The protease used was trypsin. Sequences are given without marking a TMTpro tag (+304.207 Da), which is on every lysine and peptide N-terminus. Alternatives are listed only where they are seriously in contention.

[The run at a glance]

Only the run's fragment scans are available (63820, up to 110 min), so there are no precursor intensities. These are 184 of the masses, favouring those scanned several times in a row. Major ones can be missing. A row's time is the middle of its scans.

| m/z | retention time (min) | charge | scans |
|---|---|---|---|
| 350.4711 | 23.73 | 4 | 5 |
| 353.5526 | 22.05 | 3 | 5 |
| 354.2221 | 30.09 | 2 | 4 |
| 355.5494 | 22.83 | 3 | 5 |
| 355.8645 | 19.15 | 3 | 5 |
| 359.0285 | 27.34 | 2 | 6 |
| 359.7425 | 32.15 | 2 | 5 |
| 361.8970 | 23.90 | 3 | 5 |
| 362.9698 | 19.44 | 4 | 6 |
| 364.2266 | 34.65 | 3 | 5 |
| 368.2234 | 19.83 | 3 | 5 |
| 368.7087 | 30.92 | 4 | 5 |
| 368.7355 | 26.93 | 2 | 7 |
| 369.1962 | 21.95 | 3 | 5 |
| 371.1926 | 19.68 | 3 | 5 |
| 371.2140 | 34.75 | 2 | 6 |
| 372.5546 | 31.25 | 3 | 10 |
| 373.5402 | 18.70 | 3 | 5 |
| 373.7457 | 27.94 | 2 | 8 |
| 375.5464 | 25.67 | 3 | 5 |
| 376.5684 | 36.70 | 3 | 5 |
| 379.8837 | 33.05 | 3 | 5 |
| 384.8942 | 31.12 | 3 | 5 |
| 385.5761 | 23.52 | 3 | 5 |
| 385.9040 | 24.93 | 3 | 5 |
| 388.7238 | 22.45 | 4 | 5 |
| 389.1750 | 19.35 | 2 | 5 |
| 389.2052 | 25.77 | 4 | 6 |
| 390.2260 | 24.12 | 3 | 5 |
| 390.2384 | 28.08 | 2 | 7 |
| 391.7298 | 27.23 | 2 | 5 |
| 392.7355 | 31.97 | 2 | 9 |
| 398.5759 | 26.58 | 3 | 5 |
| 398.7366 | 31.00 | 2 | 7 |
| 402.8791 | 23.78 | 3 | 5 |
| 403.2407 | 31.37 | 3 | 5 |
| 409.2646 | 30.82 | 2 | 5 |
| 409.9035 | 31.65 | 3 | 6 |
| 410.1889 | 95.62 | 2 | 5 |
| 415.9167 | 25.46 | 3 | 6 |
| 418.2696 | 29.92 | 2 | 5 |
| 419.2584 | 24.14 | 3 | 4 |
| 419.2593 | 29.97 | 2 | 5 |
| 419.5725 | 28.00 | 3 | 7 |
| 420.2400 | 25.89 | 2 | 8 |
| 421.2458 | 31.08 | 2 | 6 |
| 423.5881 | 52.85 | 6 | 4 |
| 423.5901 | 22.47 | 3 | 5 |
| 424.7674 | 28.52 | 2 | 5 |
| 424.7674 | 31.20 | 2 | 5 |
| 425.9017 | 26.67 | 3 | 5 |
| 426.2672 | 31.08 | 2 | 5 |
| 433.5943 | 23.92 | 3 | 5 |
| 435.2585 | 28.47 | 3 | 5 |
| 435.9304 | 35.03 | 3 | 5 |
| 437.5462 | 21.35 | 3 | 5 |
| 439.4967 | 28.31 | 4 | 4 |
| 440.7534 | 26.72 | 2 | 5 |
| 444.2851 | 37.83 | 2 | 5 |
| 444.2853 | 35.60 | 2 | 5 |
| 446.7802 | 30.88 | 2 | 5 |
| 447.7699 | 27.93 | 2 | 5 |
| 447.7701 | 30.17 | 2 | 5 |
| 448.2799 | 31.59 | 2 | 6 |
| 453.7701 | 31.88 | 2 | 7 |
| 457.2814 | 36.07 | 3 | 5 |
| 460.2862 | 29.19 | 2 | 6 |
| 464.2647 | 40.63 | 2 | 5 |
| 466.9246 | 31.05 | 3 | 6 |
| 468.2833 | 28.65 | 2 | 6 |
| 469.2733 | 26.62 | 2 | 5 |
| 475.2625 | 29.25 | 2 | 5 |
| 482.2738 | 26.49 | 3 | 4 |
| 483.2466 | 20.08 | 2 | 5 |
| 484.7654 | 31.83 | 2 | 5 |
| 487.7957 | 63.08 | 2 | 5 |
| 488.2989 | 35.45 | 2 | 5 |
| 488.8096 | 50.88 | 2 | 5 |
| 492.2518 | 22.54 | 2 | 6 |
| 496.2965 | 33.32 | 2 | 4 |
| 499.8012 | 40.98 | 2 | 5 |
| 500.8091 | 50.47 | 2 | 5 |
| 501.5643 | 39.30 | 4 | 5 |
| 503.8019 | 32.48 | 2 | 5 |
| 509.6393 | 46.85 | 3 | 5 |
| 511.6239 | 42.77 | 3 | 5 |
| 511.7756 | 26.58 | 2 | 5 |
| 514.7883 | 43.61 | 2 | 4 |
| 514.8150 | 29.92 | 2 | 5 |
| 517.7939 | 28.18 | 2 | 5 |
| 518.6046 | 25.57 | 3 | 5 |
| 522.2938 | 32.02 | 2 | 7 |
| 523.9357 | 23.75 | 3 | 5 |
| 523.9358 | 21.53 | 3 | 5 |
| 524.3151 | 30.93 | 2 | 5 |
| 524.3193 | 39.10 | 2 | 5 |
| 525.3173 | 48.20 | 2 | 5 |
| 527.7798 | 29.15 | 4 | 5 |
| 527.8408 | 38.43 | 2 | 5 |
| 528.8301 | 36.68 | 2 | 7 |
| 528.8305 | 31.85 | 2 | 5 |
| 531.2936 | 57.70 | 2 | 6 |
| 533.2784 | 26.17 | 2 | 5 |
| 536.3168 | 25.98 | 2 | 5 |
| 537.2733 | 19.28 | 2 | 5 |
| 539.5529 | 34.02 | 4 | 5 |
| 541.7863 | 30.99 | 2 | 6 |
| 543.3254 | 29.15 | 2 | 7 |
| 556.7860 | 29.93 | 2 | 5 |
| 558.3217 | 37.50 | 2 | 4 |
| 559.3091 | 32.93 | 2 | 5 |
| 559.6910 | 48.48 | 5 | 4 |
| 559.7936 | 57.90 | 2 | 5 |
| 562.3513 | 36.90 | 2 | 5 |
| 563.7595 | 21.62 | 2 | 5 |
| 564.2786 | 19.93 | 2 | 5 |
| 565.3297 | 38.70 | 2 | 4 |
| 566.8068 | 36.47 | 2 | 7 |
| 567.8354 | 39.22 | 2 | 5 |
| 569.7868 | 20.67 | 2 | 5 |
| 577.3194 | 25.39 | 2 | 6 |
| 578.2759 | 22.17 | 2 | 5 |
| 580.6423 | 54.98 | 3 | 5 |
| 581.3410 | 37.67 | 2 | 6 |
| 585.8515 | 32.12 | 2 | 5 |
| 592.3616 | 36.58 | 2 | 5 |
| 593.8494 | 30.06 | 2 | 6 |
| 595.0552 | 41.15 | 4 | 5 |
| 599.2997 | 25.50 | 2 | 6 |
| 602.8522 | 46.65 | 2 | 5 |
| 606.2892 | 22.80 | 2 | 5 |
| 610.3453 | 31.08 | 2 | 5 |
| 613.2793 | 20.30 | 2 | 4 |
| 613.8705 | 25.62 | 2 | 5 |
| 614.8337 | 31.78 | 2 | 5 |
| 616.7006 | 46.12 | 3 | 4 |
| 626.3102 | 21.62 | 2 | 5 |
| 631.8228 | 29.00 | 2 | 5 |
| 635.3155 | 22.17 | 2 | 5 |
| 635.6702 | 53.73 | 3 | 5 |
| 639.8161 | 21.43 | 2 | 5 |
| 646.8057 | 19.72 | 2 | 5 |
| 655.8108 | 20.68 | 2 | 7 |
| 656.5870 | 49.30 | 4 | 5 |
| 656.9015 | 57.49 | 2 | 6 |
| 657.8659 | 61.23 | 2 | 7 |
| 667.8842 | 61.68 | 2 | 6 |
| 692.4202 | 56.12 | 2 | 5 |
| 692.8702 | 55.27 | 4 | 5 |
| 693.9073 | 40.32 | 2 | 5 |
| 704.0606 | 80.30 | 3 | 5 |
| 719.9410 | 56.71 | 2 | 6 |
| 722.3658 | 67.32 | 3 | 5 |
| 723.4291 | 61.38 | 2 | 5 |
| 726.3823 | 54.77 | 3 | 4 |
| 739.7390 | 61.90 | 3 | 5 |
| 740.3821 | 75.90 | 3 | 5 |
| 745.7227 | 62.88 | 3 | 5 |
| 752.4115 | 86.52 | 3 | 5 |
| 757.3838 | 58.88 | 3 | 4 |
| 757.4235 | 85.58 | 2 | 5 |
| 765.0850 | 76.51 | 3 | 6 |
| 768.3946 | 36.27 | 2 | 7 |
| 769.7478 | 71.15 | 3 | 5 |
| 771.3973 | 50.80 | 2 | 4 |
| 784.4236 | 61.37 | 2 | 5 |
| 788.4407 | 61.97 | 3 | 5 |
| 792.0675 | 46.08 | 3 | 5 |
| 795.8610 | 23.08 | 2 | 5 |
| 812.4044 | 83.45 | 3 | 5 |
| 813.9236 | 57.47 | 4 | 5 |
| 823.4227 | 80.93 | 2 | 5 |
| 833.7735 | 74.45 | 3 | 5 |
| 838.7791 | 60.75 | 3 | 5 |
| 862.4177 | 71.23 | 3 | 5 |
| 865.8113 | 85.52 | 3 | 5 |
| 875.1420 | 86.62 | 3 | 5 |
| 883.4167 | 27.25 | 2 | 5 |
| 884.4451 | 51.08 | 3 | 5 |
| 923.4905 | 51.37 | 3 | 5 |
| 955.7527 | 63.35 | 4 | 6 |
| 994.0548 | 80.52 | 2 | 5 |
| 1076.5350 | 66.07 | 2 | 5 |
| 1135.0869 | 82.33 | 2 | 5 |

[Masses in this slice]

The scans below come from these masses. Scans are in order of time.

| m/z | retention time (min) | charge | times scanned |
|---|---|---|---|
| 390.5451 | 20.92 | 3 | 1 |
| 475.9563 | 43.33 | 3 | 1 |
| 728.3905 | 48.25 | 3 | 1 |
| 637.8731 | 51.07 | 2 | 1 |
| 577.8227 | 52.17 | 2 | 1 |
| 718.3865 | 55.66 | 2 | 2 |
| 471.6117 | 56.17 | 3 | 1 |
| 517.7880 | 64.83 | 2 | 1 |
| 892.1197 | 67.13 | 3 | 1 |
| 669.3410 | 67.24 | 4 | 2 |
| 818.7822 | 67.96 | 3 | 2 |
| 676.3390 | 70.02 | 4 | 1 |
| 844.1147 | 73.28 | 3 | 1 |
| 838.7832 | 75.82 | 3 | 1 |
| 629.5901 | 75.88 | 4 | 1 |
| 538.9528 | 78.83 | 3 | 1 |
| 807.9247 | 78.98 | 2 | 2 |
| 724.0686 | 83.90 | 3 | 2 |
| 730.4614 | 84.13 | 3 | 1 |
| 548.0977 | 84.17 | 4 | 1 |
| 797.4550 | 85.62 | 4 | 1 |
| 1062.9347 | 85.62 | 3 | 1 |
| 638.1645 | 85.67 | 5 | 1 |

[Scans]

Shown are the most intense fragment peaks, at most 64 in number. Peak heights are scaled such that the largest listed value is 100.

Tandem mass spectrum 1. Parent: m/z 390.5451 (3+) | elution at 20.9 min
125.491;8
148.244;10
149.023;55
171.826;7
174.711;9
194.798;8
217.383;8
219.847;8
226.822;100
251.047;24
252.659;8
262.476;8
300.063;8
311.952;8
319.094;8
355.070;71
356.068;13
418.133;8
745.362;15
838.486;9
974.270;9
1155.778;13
Fragment annotation: no assignments
Candidate: unknown

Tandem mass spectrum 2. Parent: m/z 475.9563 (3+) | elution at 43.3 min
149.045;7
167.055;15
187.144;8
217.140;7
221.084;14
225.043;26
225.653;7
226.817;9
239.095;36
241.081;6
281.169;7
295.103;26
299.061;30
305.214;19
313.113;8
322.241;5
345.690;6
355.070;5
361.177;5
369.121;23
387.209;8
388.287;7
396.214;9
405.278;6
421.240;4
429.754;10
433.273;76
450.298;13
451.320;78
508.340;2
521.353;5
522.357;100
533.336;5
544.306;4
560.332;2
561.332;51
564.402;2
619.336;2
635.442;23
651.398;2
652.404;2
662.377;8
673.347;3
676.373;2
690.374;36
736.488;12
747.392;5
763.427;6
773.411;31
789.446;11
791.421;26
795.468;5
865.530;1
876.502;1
Fragment annotation:
451.32 → y1 +K
522.36 → y2 +A
635.44 → y3 +L
736.49 → y4 +T
865.53 → y5 +E
433.27 → b1 +Q
561.33 → b2 +Q
690.37 → b3 +E
791.42 → b4 +T
544.31 → b2-NH3
673.35 → b3-NH3
773.41 → b4-H2O
405.28 → a1
533.34 → a2
662.38 → a3
763.43 → a4
305.21 → tag ion
Candidate: QQETLAK - 99%

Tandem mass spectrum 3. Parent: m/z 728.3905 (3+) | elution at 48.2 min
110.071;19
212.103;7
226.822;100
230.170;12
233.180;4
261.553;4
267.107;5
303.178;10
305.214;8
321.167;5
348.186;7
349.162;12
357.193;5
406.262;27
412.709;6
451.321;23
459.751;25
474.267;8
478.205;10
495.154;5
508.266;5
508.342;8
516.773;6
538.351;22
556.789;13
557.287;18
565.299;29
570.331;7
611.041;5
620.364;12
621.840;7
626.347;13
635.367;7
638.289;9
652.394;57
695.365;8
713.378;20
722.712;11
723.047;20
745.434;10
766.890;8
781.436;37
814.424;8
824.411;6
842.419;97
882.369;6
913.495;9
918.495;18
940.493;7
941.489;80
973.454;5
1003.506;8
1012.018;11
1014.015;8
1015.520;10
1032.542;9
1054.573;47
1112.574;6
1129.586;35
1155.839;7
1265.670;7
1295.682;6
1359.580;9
Fragment annotation:
451.32 → y1 +K
538.35 → y2 +S
652.39 → y3 +N
781.44 → y4 +E
918.50 → y5 +H
459.75 → y5 2+
1032.54 → y6 +N
516.77 → y6 2+
1129.59 → y7 +P
565.30 → y7 2+
621.84 → y8 2+ +L
406.26 → b1 +T
626.35 → b3 +YG
713.38 → b4 +S
842.42 → b5 +E
941.49 → b6 +V
1054.57 → b7 +L
1265.67 → b9 +PN
635.37 → y3-NH3
1015.52 → y6-NH3
1112.57 → y7-NH3
556.79 → y7-NH3 2+
695.37 → b4-H2O
824.41 → b5-H2O
814.42 → a5
913.50 → a6
722.71 → prec-NH3 3+
212.10 → int. PN
267.11 → int. HE
349.16 → int. PNH
478.21 → int. PNHE
110.07 → Imm-H
305.21 → tag ion
557.29 → y7-NH3 2+ isotope
723.05 → prec-NH3 3+ isotope
Candidate: TYGSEVLPNHENSK - 99%

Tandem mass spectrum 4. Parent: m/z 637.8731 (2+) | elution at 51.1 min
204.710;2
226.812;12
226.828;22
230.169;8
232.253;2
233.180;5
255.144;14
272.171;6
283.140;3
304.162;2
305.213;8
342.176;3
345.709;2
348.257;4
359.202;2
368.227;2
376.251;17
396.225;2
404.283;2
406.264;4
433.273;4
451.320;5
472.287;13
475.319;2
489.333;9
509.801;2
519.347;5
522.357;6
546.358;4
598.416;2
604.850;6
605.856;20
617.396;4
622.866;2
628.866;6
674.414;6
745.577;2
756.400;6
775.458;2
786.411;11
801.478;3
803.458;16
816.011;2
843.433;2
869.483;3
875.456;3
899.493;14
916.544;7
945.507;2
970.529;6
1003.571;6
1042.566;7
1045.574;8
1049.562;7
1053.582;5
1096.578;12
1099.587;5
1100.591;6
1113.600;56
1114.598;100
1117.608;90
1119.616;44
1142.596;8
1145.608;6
Fragment annotation:
272.17 → y2 +PR
359.20 → y3 +S
472.29 → y4 +L
786.41 → y8
899.49 → y9 +I
376.25 → b1 +A
489.33 → b2 +I
546.36 → b3 +G
617.40 → b4 +A
674.41 → b5 +G
803.46 → b6 +E
916.54 → b7 +L
1003.57 → b8 +S
255.14 → y2-NH3
342.18 → y3-NH3
348.26 → a1
775.46 → a6
628.87 → prec-H2O 2+
305.21 → tag ion
Candidate: AIGAGELSPR - 99%

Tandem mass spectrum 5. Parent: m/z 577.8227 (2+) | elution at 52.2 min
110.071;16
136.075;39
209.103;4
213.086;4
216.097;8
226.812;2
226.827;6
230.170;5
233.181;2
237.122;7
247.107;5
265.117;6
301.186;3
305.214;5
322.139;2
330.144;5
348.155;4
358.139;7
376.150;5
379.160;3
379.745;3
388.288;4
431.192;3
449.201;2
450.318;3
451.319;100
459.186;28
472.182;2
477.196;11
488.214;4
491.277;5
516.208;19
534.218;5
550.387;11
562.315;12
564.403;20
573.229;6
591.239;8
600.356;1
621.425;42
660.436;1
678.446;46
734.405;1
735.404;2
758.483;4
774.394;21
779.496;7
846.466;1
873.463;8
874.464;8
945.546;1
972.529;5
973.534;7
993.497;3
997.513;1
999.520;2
Fragment annotation: no assignments
Candidate: no confident match
Seems to contain ions of: GEAPDVVHAVK, charge 3, m/z 577.34; its peaks: y1 451.32, b2 491.28, y2 550.39, b3 562.32, y3 621.43, y4 758.48, b5 774.39, b6 873.46, b7 972.53

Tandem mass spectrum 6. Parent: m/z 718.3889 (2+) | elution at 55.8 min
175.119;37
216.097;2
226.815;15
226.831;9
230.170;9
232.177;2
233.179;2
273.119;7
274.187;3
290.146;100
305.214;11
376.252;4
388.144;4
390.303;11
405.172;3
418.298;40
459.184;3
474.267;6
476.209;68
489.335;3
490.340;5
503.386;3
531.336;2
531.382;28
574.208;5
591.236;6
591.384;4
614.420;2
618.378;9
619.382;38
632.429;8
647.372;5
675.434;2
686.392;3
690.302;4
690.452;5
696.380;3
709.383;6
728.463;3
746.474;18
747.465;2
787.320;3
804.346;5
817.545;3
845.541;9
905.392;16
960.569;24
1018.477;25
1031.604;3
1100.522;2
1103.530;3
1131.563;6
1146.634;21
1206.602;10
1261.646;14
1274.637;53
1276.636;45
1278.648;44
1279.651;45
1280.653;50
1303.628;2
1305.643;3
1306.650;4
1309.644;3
Fragment annotation:
175.12 → y1 +R
290.15 → y2 +D
405.17 → y3 +D
476.21 → y4 +A
591.24 → y5 +D
690.30 → y6 +V
804.35 → y7 +N
905.39 → y8 +T
1018.48 → y9 +I
418.30 → b1 +L
531.38 → b2 +I
632.43 → b3 +T
746.47 → b4 +N
845.54 → b5 +V
960.57 → b6 +D
1031.60 → b7 +A
1146.63 → b8 +D
1261.65 → b9 +D
273.12 → y2-NH3
388.14 → y3-NH3
459.18 → y4-NH3
574.21 → y5-NH3
787.32 → y7-NH3
614.42 → b3-H2O
728.46 → b4-H2O
390.30 → a1
503.39 → a2
817.55 → a5
709.38 → prec-H2O 2+
216.10 → int. TN
305.21 → tag ion
Candidate: LITNVDADDR - 99%

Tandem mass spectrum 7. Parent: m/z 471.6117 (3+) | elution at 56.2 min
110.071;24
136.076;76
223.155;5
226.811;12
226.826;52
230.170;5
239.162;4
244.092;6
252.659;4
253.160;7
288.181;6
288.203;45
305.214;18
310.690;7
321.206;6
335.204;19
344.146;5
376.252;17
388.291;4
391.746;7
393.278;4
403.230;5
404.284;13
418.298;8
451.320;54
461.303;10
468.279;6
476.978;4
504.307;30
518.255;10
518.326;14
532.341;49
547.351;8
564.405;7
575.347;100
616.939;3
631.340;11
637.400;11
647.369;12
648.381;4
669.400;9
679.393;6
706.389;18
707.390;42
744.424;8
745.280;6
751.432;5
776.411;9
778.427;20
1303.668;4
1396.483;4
Fragment annotation:
288.20 → y2 +IR
403.23 → y3 +D
518.26 → y4 +N[Deamidated]
631.34 → y5 +I
744.42 → y6 +I
404.28 → b1 +V
461.30 → b2 +G
532.34 → b3 +A
669.40 → b4 +H
335.20 → b4 2+
391.75 → b5 2+ +I
344.15 → int. IN[Deamidated]D
110.07 → Imm-H
305.21 → tag ion
Candidate: VGAHIIN[Deamidated]DIR - 99%

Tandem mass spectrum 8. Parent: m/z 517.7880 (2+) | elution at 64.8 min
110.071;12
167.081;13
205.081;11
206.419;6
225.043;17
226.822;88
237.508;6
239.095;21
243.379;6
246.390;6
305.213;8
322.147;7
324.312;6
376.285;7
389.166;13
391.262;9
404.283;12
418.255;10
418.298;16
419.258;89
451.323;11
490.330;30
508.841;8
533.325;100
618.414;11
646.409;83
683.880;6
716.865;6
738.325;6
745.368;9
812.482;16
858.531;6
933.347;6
Fragment annotation: no assignments
Candidate: not identified

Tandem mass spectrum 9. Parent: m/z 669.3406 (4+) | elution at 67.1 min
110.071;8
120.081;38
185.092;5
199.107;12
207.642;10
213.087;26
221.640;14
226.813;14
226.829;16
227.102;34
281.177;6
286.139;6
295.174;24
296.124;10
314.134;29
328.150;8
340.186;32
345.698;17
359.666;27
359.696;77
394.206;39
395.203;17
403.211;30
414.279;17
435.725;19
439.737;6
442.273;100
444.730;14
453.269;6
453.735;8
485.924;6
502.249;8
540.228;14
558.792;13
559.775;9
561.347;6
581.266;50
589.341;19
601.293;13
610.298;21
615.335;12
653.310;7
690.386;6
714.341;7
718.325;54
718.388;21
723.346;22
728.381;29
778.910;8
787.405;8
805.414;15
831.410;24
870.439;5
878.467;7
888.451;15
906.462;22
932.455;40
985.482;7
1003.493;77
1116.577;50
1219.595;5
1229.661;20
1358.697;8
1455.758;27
Fragment annotation:
395.20 → y3 +GYR
581.27 → y5 +GE
718.33 → y6 +H
359.67 → y6 2+
831.41 → y7 +I
932.46 → y8 +T
1003.49 → y9 +A
502.25 → y9 2+
1116.58 → y10 +I
558.79 → y10 2+
1229.66 → y11 +I
615.34 → y11 2+
1358.70 → y12 +E
1455.76 → y13 +P
728.38 → y13 2+
485.92 → y13 3+
778.91 → y14 2+ +T
442.27 → b1 +H
221.64 → b1 2+
589.34 → b2 +F
295.17 → b2 2+
718.39 → b3 +E
359.70 → b3 2+
805.41 → b4 +S
403.21 → b4 2+
906.46 → b5 +T
453.74 → b5 2+
559.78 → b7 2+ +PD
1219.60 → b8 +T
610.30 → b8 2+
723.35 → b10 2+ +PE
985.48 → y9-H2O
787.41 → b4-H2O
394.21 → b4-H2O 2+
888.45 → b5-H2O
444.73 → b5-H2O 2+
601.29 → b8-H2O 2+
714.34 → b10-H2O 2+
414.28 → a1
561.35 → a2
690.39 → a3
878.47 → a5
185.09 → int. PD-CO
199.11 → int. TP
213.09 → int. PD
227.10 → int. PE
286.14 → int. STP
296.12 → int. TPD-H2O
314.13 → int. TPD
328.15 → int. TPE
340.19 → int. PEI
453.27 → int. PEII
540.23 → int. PDTPE
653.31 → int. PDTPEI
110.07 → Imm-H
120.08 → Imm-F
Candidate: HFESTPDTPEIIATIHGEGYR - 99%

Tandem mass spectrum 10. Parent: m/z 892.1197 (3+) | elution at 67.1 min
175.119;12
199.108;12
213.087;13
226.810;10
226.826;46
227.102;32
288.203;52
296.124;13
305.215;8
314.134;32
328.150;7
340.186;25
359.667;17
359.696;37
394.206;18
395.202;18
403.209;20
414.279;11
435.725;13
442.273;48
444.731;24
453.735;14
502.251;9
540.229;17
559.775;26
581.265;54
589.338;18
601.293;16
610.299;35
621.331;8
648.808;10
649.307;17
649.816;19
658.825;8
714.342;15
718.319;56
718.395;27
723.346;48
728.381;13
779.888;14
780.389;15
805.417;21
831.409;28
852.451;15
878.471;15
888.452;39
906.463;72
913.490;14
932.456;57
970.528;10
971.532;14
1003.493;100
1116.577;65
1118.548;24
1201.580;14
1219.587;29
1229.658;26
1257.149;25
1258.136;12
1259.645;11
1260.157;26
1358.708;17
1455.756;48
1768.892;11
The same neutral mass as scan 9, at another charge and at about the same time. The peaks in common include scan 9's y8, y9, y9 2+, y10, y11, y12, y13 and y13 2+.
Fragment annotation:
175.12 → y1 +R
395.20 → y3 +GY
581.27 → y5 +GE
718.32 → y6 +H
359.67 → y6 2+
831.41 → y7 +I
932.46 → y8 +T
1003.49 → y9 +A
502.25 → y9 2+
1116.58 → y10 +I
1229.66 → y11 +I
1358.71 → y12 +E
1455.76 → y13 +P
728.38 → y13 2+
1768.89 → y16 +PDT
442.27 → b1 +H
589.34 → b2 +F
359.70 → b3 2+ +E
805.42 → b4 +S
403.21 → b4 2+
906.46 → b5 +T
453.74 → b5 2+
1118.55 → b7 +PD
559.78 → b7 2+
1219.59 → b8 +T
610.30 → b8 2+
658.83 → b9 2+ +P
723.35 → b10 2+ +E
779.89 → b11 2+ +I
394.21 → b4-H2O 2+
888.45 → b5-H2O
444.73 → b5-H2O 2+
1201.58 → b8-H2O
601.29 → b8-H2O 2+
649.82 → b9-H2O 2+
714.34 → b10-H2O 2+
414.28 → a1
878.47 → a5
199.11 → int. TP
213.09 → int. PD
227.10 → int. PE
296.12 → int. TPD-H2O
314.13 → int. TPD
328.15 → int. TPE
340.19 → int. PEI
540.23 → int. PDTPE
305.22 → tag ion
780.39 → b11 2+ isotope
Candidate: HFESTPDTPEIIATIHGEGYR - 99%

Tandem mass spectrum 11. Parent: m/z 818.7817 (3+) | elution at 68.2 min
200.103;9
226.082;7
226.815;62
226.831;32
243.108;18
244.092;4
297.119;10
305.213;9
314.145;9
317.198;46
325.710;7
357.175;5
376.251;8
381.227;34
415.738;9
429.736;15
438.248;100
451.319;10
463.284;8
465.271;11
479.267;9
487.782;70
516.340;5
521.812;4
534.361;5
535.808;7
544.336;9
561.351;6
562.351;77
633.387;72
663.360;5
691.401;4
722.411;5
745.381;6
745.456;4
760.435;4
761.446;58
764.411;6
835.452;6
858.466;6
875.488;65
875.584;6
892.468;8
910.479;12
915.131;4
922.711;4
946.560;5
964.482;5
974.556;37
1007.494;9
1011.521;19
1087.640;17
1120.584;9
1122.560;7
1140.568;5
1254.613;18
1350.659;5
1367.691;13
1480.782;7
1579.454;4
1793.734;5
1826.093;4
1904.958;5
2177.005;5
Fragment annotation:
910.48 → y6
1011.52 → y7 +T
1140.57 → y8 +E
1254.61 → y9 +N
1367.69 → y10 +L
1480.78 → y11 +I
376.25 → b1 +A
463.28 → b2 +S
562.35 → b3 +V
633.39 → b4 +A
761.45 → b5 +Q
875.49 → b6 +N
974.56 → b7 +V
1087.64 → b8 +I
892.47 → y6-H2O
1122.56 → y8-H2O
1350.66 → y10-NH3
544.34 → b3-H2O
858.47 → b6-NH3
534.36 → a3
946.56 → a7
200.10 → int. AQ
226.08 → int. NE-H2O
243.11 → int. QN
244.09 → int. NE
314.15 → int. AQN
357.18 → int. LNE
663.36 → int. KDD
764.41 → int. TKDD
305.21 → tag ion
Candidate: ASVAQNVILNETKDDATG - 99%

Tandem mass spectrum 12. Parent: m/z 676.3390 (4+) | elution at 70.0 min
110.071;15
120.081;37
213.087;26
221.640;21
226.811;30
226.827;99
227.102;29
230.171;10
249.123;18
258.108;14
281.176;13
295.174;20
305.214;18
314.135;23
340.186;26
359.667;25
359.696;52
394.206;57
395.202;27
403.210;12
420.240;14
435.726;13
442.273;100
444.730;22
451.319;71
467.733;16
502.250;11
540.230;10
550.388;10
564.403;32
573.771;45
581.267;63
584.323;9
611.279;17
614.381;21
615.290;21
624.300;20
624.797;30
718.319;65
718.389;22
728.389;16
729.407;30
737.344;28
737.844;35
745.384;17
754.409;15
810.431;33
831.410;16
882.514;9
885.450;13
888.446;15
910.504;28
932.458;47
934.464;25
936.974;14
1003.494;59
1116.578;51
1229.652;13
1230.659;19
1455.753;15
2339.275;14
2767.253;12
Compared with scan 10, this peptide measures about 27.99 Da heavier. Recurring here: scan 10's y6 2+, y7, y8, y9, y9 2+, y10, y11 and y13. Moved by the same mass, divided by the ion's charge: that scan's b5 to 934.46, b5 2+ to 467.73, b7 2+ to 573.77, b8 2+ to 624.30, b10 2+ to 737.34.
Fragment annotation:
395.20 → y3 +GYR
581.27 → y5 +GE
718.32 → y6 +H
359.67 → y6 2+
831.41 → y7 +I
932.46 → y8 +T
1003.49 → y9 +A
502.25 → y9 2+
1116.58 → y10 +I
1229.65 → y11 +I
1455.75 → y13 +PE
442.27 → b1 +H
221.64 → b1 2+
295.17 → b2 2+ +F
718.39 → b3 +E
359.70 → b3 2+
403.21 → b4 2+ +S
934.46 → b5 +T[Formyl]
467.73 → b5 2+
573.77 → b7 2+ +PD
624.30 → b8 2+ +T
737.34 → b10 2+ +PE
394.21 → b4-H2O 2+
615.29 → b8-H2O 2+
213.09 → int. PD
227.10 → int. T[Formyl]P
314.14 → int. ST[Formyl]P
340.19 → int. PEI
540.23 → int. PDTPE
110.07 → Imm-H
120.08 → Imm-F
305.21 → tag ion
624.80 → b8 2+ isotope
737.84 → b10 2+ isotope
1230.66 → y11 isotope
Candidate: HFEST[Formyl]PDTPEIIATIHGEGYR - 80%; else HFES[Formyl]TPDTPEIIATIHGEGYR - 10%
The doubt is over which residue is modified.

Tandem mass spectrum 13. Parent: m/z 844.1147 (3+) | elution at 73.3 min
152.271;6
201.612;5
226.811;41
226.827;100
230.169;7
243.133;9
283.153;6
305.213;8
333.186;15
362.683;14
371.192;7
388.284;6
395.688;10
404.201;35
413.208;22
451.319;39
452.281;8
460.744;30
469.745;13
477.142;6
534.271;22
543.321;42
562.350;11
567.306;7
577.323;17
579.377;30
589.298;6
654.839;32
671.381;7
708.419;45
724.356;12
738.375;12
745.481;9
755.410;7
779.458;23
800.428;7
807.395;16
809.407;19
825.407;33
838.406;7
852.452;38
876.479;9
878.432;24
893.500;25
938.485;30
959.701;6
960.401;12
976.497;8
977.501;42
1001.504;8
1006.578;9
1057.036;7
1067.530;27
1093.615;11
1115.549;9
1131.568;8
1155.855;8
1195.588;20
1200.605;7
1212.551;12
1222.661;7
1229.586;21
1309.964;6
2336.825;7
Fragment annotation:
451.32 → y1 +K
579.38 → y2 +Q
708.42 → y3 +E
779.46 → y4 +A
893.50 → y5 +N
1006.58 → y6 +L
1093.62 → y7 +S
1222.66 → y8 +E
977.50 → y14 2+
577.32 → b3 +SAN
724.36 → b4 +M[Oxidation]
825.41 → b5 +T
938.49 → b6 +L
1067.53 → b7 +E
1195.59 → b8 +Q
562.35 → y2-NH3
876.48 → y5-NH3
807.40 → b5-H2O
371.19 → int. LEQ
305.21 → tag ion
Candidate: SANM[Oxidation]TLEQLESLNAEQK - 99%

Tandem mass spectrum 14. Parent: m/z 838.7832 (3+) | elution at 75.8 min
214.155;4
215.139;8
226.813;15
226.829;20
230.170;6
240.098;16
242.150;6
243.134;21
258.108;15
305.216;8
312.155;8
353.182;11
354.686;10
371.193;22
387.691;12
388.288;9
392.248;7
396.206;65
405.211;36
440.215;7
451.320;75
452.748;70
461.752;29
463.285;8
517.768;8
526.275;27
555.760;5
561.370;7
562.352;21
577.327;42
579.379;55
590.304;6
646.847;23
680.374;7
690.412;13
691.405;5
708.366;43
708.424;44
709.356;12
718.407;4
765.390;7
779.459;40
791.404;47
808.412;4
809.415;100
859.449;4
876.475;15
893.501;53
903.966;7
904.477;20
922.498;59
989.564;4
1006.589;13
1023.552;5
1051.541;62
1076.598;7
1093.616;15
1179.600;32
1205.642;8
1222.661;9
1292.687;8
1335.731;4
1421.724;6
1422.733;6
Relative to scan 13, the neutral mass is about 15.99 Da lighter. Shared peaks include scan 13's y1, y2, y3, y4, y5, y6, y7 and y8. Moved by the same mass: that scan's b4 to 708.37, b5 to 809.42, b6 to 922.50, b7 to 1051.54, b8 to 1179.60.
Fragment annotation:
451.32 → y1 +K
579.38 → y2 +Q
708.42 → y3 +E
779.46 → y4 +A
893.50 → y5 +N
1006.59 → y6 +L
1093.62 → y7 +S
1222.66 → y8 +E
392.25 → b1 +S
463.29 → b2 +A
577.33 → b3 +N
708.37 → b4 +M
809.42 → b5 +T
922.50 → b6 +L
1051.54 → b7 +E
1179.60 → b8 +Q
1292.69 → b9 +L
1421.72 → b10 +E
561.37 → y2-H2O
562.35 → y2-NH3
690.41 → y3-H2O
876.48 → y5-NH3
989.56 → y6-NH3
1076.60 → y7-NH3
1205.64 → y8-NH3
791.40 → b5-H2O
680.37 → a4
1023.55 → a7
214.16 → int. QL-CO
215.14 → int. TL
240.10 → int. EQ-H2O
242.15 → int. QL
243.13 → int. LE
258.11 → int. EQ
353.18 → int. LEQ-H2O
371.19 → int. LEQ
305.22 → tag ion
1422.73 → b10 isotope
Candidate: SANMTLEQLESLNAEQK - 99%

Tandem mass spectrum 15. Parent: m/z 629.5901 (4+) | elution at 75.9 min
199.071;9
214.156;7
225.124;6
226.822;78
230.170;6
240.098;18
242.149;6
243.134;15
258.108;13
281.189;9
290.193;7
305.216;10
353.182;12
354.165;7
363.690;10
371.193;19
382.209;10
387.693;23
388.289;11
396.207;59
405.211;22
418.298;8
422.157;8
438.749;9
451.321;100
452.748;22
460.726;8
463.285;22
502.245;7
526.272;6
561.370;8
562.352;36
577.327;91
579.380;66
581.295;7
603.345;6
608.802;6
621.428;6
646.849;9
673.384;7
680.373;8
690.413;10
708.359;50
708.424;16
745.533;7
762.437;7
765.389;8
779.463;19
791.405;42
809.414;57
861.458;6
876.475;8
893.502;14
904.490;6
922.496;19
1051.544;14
Fragment annotation:
451.32 → y1 +K
579.38 → y2 +Q
290.19 → y2 2+
708.42 → y3 +E
779.46 → y4 +A
893.50 → y5 +N
463.29 → b2 +SA
577.33 → b3 +N
809.41 → b5 +MT
922.50 → b6 +L
1051.54 → b7 +E
561.37 → y2-H2O
562.35 → y2-NH3
690.41 → y3-H2O
762.44 → y4-NH3
876.48 → y5-NH3
791.41 → b5-H2O
904.49 → b6-H2O
214.16 → int. QL-CO
225.12 → int. LE-H2O
240.10 → int. EQ-H2O
242.15 → int. QL
243.13 → int. LE
258.11 → int. EQ
353.18 → int. LEQ-H2O
371.19 → int. LEQ
305.22 → tag ion
Candidate: SANMTLEQLESLNAEQK as its M+1 isotope - 99%

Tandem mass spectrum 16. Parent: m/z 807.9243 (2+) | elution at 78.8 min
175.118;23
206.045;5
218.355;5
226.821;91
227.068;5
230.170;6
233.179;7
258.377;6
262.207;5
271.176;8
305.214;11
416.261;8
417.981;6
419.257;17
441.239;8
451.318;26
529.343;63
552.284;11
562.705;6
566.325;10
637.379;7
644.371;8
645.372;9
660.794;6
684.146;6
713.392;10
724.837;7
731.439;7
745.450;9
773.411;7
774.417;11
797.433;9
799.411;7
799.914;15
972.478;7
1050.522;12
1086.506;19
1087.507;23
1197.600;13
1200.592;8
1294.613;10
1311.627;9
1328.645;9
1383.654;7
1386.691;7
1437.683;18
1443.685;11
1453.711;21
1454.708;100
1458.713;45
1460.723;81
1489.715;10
Fragment annotation:
175.12 → y1 +R
416.26 → y3 +QI
529.34 → y4 +L
644.37 → y5 +D
773.41 → y6 +E
419.26 → b1 +N
566.33 → b2 +F
713.39 → b3 +F
1086.51 → b6 +EED
271.18 → y2-NH3
799.41 → prec-NH3 2+
305.21 → tag ion
1087.51 → b6 isotope
Candidate: NFFEEDLQIR - 99%

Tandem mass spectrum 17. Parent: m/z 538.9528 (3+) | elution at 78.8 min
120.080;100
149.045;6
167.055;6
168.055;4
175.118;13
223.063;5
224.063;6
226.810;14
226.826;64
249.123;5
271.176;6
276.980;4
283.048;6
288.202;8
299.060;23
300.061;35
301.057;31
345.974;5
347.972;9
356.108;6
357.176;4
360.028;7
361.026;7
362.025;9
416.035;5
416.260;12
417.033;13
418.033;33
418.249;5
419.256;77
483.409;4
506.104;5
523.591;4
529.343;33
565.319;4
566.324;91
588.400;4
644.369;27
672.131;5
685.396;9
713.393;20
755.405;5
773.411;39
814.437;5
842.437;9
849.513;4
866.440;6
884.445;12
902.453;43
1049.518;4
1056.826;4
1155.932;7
The same neutral mass as scan 16, in a different charge state and at about the same time. Shared peaks include scan 16's b1, b2, b3, y1, y3, y4, y5 and y6.
Fragment annotation:
175.12 → y1 +R
288.20 → y2 +I
416.26 → y3 +Q
529.34 → y4 +L
644.37 → y5 +D
773.41 → y6 +E
902.45 → y7 +E
1049.52 → y8 +F
419.26 → b1 +N
566.32 → b2 +F
713.39 → b3 +F
842.44 → b4 +E
271.18 → y2-NH3
755.41 → y6-H2O
884.45 → y7-H2O
685.40 → a3
814.44 → a4
357.18 → int. DLQ
120.08 → Imm-F
Candidate: NFFEEDLQIR - 99%

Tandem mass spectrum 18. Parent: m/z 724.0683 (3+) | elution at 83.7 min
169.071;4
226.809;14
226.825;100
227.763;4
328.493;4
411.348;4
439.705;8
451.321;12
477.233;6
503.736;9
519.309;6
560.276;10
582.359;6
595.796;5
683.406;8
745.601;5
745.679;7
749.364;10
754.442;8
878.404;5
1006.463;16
Fragment annotation:
451.32 → y1 +K
582.36 → y2 +M
683.41 → y3 +T
754.44 → y4 +A
519.31 → b2 +DV
749.36 → b4 +N[Deamidated]D
878.40 → b5 +E
1006.46 → b6 +Q
Candidate: DVN[Deamidated]DEQLALIATMK - 95%

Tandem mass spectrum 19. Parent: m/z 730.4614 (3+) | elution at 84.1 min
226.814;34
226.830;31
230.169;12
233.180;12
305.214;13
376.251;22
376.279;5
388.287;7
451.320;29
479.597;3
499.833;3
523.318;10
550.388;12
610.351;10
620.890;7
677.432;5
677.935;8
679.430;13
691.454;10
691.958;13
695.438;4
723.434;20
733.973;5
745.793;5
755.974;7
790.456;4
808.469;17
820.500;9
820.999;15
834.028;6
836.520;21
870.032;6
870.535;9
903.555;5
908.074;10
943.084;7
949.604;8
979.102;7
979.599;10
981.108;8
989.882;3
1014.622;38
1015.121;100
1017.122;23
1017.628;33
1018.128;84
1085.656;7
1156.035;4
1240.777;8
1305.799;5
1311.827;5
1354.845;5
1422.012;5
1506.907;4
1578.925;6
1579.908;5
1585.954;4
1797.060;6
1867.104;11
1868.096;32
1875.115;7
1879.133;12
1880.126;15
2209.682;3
Fragment annotation:
451.32 → y1 +K
550.39 → y2 +V
679.43 → y3 +E
808.47 → y4 +E
1240.78 → y5 +K
620.89 → y5 2+
677.43 → y6 2+ +L
733.97 → y7 2+ +L
834.03 → y9 2+ +SI
376.25 → b1 +A
523.32 → b2 +F
610.35 → b3 +S
723.43 → b4 +I
836.52 → b5 +L
949.60 → b6 +L
691.45 → b7 2+ +K
755.97 → b8 2+ +E
820.50 → b9 2+ +E
870.03 → b10 2+ +V
790.46 → y4-H2O
695.44 → a4
305.21 → tag ion
677.94 → y6 2+ isotope
691.96 → b7 2+ isotope
821.00 → b9 2+ isotope
870.54 → b10 2+ isotope
Candidate: AFSILLKEEVK - 99%

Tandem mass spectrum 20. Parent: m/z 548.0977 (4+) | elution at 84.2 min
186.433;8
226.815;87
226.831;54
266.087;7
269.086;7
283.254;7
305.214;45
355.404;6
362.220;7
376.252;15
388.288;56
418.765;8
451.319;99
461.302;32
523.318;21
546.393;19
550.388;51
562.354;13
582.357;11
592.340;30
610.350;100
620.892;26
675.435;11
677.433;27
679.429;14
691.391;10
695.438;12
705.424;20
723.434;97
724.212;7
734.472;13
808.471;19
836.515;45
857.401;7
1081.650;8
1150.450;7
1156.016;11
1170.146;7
Same neutral mass as scan 19, in a different charge state and at about the same time. Shared peaks include that scan's b4, b5, y1, y2, y3, y4, y5 2+ and y6 2+.
Fragment annotation:
451.32 → y1 +K
550.39 → y2 +V
679.43 → y3 +E
808.47 → y4 +E
620.89 → y5 2+ +K
677.43 → y6 2+ +L
376.25 → b1 +A
523.32 → b2 +F
610.35 → b3 +S
723.43 → b4 +I
836.52 → b5 +L
592.34 → b3-H2O
705.42 → b4-H2O
582.36 → a3
695.44 → a4
546.39 → int. LK
562.35 → int. KE
675.44 → int. LKE
691.39 → int. KEE
305.21 → tag ion
Candidate: AFSILLKEEVK - 99%

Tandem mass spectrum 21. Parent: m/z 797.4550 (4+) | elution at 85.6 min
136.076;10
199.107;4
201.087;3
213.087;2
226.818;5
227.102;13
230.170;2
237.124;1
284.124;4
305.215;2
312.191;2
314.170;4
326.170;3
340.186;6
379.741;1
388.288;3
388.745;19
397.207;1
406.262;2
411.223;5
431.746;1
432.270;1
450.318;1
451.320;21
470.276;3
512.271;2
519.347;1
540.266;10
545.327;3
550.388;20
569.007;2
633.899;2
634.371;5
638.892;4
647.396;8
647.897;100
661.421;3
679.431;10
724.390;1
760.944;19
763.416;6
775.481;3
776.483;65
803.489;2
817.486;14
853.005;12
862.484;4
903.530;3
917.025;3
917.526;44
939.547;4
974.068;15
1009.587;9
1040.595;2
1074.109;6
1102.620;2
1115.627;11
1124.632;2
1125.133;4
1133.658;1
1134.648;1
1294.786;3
Fragment annotation:
451.32 → y1 +K
550.39 → y2 +V
679.43 → y3 +E
776.48 → y4 +P
388.75 → y4 2+
939.55 → y5 +Y
470.28 → y5 2+
1040.60 → y6 +T
406.26 → b1 +T
519.35 → b2 +L
634.37 → b3 +D
763.42 → b4 +E
862.48 → b5 +V
1294.79 → b6 +K
647.90 → b6 2+
760.94 → b8 2+ +PE
817.49 → b9 2+ +I
853.01 → b10 2+ +A
917.53 → b11 2+ +E
974.07 → b12 2+ +L
1009.59 → b13 2+ +A
1074.11 → b14 2+ +E
1124.63 → b15 2+ +T
661.42 → y3-H2O
379.74 → y4-H2O 2+
638.89 → b6-H2O 2+
1115.63 → b15-H2O 2+
199.11 → int. PE-CO
201.09 → int. AE
227.10 → int. PE
314.17 → int. EIA
326.17 → int. PEV
340.19 → int. PEI
411.22 → int. PEIA
540.27 → int. PEIAE
136.08 → Imm-Y
305.22 → tag ion
1125.13 → b15 2+ isotope
Candidate: TLDEVKPEIAELAETYPEVK - 99%

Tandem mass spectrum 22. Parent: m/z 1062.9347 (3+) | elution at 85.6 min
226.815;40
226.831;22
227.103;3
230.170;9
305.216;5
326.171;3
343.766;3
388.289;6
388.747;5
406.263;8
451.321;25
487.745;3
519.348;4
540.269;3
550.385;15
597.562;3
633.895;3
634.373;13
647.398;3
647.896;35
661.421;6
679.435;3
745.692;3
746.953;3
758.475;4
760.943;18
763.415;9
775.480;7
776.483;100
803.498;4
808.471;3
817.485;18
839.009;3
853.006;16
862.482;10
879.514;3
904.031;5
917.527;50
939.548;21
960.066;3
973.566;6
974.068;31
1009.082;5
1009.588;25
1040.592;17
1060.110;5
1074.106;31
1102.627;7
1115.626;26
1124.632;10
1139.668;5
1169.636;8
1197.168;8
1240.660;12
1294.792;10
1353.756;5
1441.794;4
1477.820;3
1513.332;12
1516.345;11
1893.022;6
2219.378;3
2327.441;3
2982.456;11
Same neutral mass as scan 21, at another charge and at about the same time. The peaks in common include that scan's b15 2+, y1, y2, y3, y4, y4 2+, y5 and y6.
Fragment annotation:
451.32 → y1 +K
550.39 → y2 +V
679.44 → y3 +E
776.48 → y4 +P
388.75 → y4 2+
939.55 → y5 +Y
1040.59 → y6 +T
1169.64 → y7 +E
1353.76 → y9 +LA
1893.02 → y14
406.26 → b1 +T
519.35 → b2 +L
634.37 → b3 +D
763.42 → b4 +E
862.48 → b5 +V
1294.79 → b6 +K
647.90 → b6 2+
760.94 → b8 2+ +PE
817.49 → b9 2+ +I
853.01 → b10 2+ +A
917.53 → b11 2+ +E
974.07 → b12 2+ +L
1009.59 → b13 2+ +A
1074.11 → b14 2+ +E
1124.63 → b15 2+ +T
661.42 → y3-H2O
758.48 → y4-H2O
1115.63 → b15-H2O 2+
1197.17 → b16-H2O 2+
227.10 → int. PE
326.17 → int. PEV
540.27 → int. PEIAE
305.22 → tag ion
Candidate: TLDEVKPEIAELAETYPEVK - 99%

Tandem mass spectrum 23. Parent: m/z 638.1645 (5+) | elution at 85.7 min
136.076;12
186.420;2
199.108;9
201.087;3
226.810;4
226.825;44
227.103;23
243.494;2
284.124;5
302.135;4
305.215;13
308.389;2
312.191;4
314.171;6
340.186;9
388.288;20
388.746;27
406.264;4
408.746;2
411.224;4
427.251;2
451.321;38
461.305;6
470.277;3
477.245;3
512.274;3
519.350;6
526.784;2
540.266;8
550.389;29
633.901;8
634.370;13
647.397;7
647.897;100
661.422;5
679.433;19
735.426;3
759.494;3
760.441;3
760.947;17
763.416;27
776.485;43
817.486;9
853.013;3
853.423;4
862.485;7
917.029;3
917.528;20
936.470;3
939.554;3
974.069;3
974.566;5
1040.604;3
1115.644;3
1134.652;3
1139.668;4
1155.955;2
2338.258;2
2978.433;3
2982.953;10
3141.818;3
The same neutral mass as scan 22, in a different charge state and at about the same time. The peaks in common include scan 22's b12 2+, y1, y2, y3, y4, y4 2+, y5 and y6.
Fragment annotation:
451.32 → y1 +K
550.39 → y2 +V
679.43 → y3 +E
776.49 → y4 +P
388.75 → y4 2+
939.55 → y5 +Y
470.28 → y5 2+
1040.60 → y6 +T
406.26 → b1 +T
519.35 → b2 +L
634.37 → b3 +D
763.42 → b4 +E
862.49 → b5 +V
647.90 → b6 2+ +K
760.95 → b8 2+ +PE
817.49 → b9 2+ +I
853.01 → b10 2+ +A
917.53 → b11 2+ +E
974.07 → b12 2+ +L
661.42 → y3-H2O
735.43 → a4
199.11 → int. PE-CO
201.09 → int. AE
227.10 → int. PE
284.12 → int. AET-H2O
302.14 → int. AET
314.17 → int. EIA
340.19 → int. PEI
411.22 → int. PEIA
540.27 → int. PEIAE
136.08 → Imm-Y
305.22 → tag ion
974.57 → b12 2+ isotope
Candidate: TLDEVKPEIAELAETYPEVK - 99%

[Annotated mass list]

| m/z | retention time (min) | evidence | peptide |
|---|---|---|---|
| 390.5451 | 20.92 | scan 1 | unknown |
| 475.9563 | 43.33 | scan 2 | QQETLAK |
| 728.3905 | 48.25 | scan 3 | TYGSEVLPNHENSK |
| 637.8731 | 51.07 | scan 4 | AIGAGELSPR |
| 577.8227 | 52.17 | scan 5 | unknown |
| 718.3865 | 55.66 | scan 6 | LITNVDADDR |
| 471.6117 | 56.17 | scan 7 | VGAHIIN[Deamidated]DIR |
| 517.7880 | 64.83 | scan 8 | unknown |
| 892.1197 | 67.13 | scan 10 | HFESTPDTPEIIATIHGEGYR |
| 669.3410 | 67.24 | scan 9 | HFESTPDTPEIIATIHGEGYR |
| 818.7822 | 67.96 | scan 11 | ASVAQNVILNETKDDATG |
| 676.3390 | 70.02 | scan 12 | HFEST[Formyl]PDTPEIIATIHGEGYR (site uncertain) |
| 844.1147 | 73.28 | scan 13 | SANM[Oxidation]TLEQLESLNAEQK |
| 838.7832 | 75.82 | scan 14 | SANMTLEQLESLNAEQK |
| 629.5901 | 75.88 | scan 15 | SANMTLEQLESLNAEQK as its M+1 isotope |
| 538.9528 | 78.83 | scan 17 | NFFEEDLQIR |
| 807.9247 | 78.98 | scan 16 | NFFEEDLQIR |
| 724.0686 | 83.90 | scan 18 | DVN[Deamidated]DEQLALIATMK |
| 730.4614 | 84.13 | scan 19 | AFSILLKEEVK |
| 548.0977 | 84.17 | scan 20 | AFSILLKEEVK |
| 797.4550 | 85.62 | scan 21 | TLDEVKPEIAELAETYPEVK |
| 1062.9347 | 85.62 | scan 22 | TLDEVKPEIAELAETYPEVK |
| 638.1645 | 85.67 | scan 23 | TLDEVKPEIAELAETYPEVK |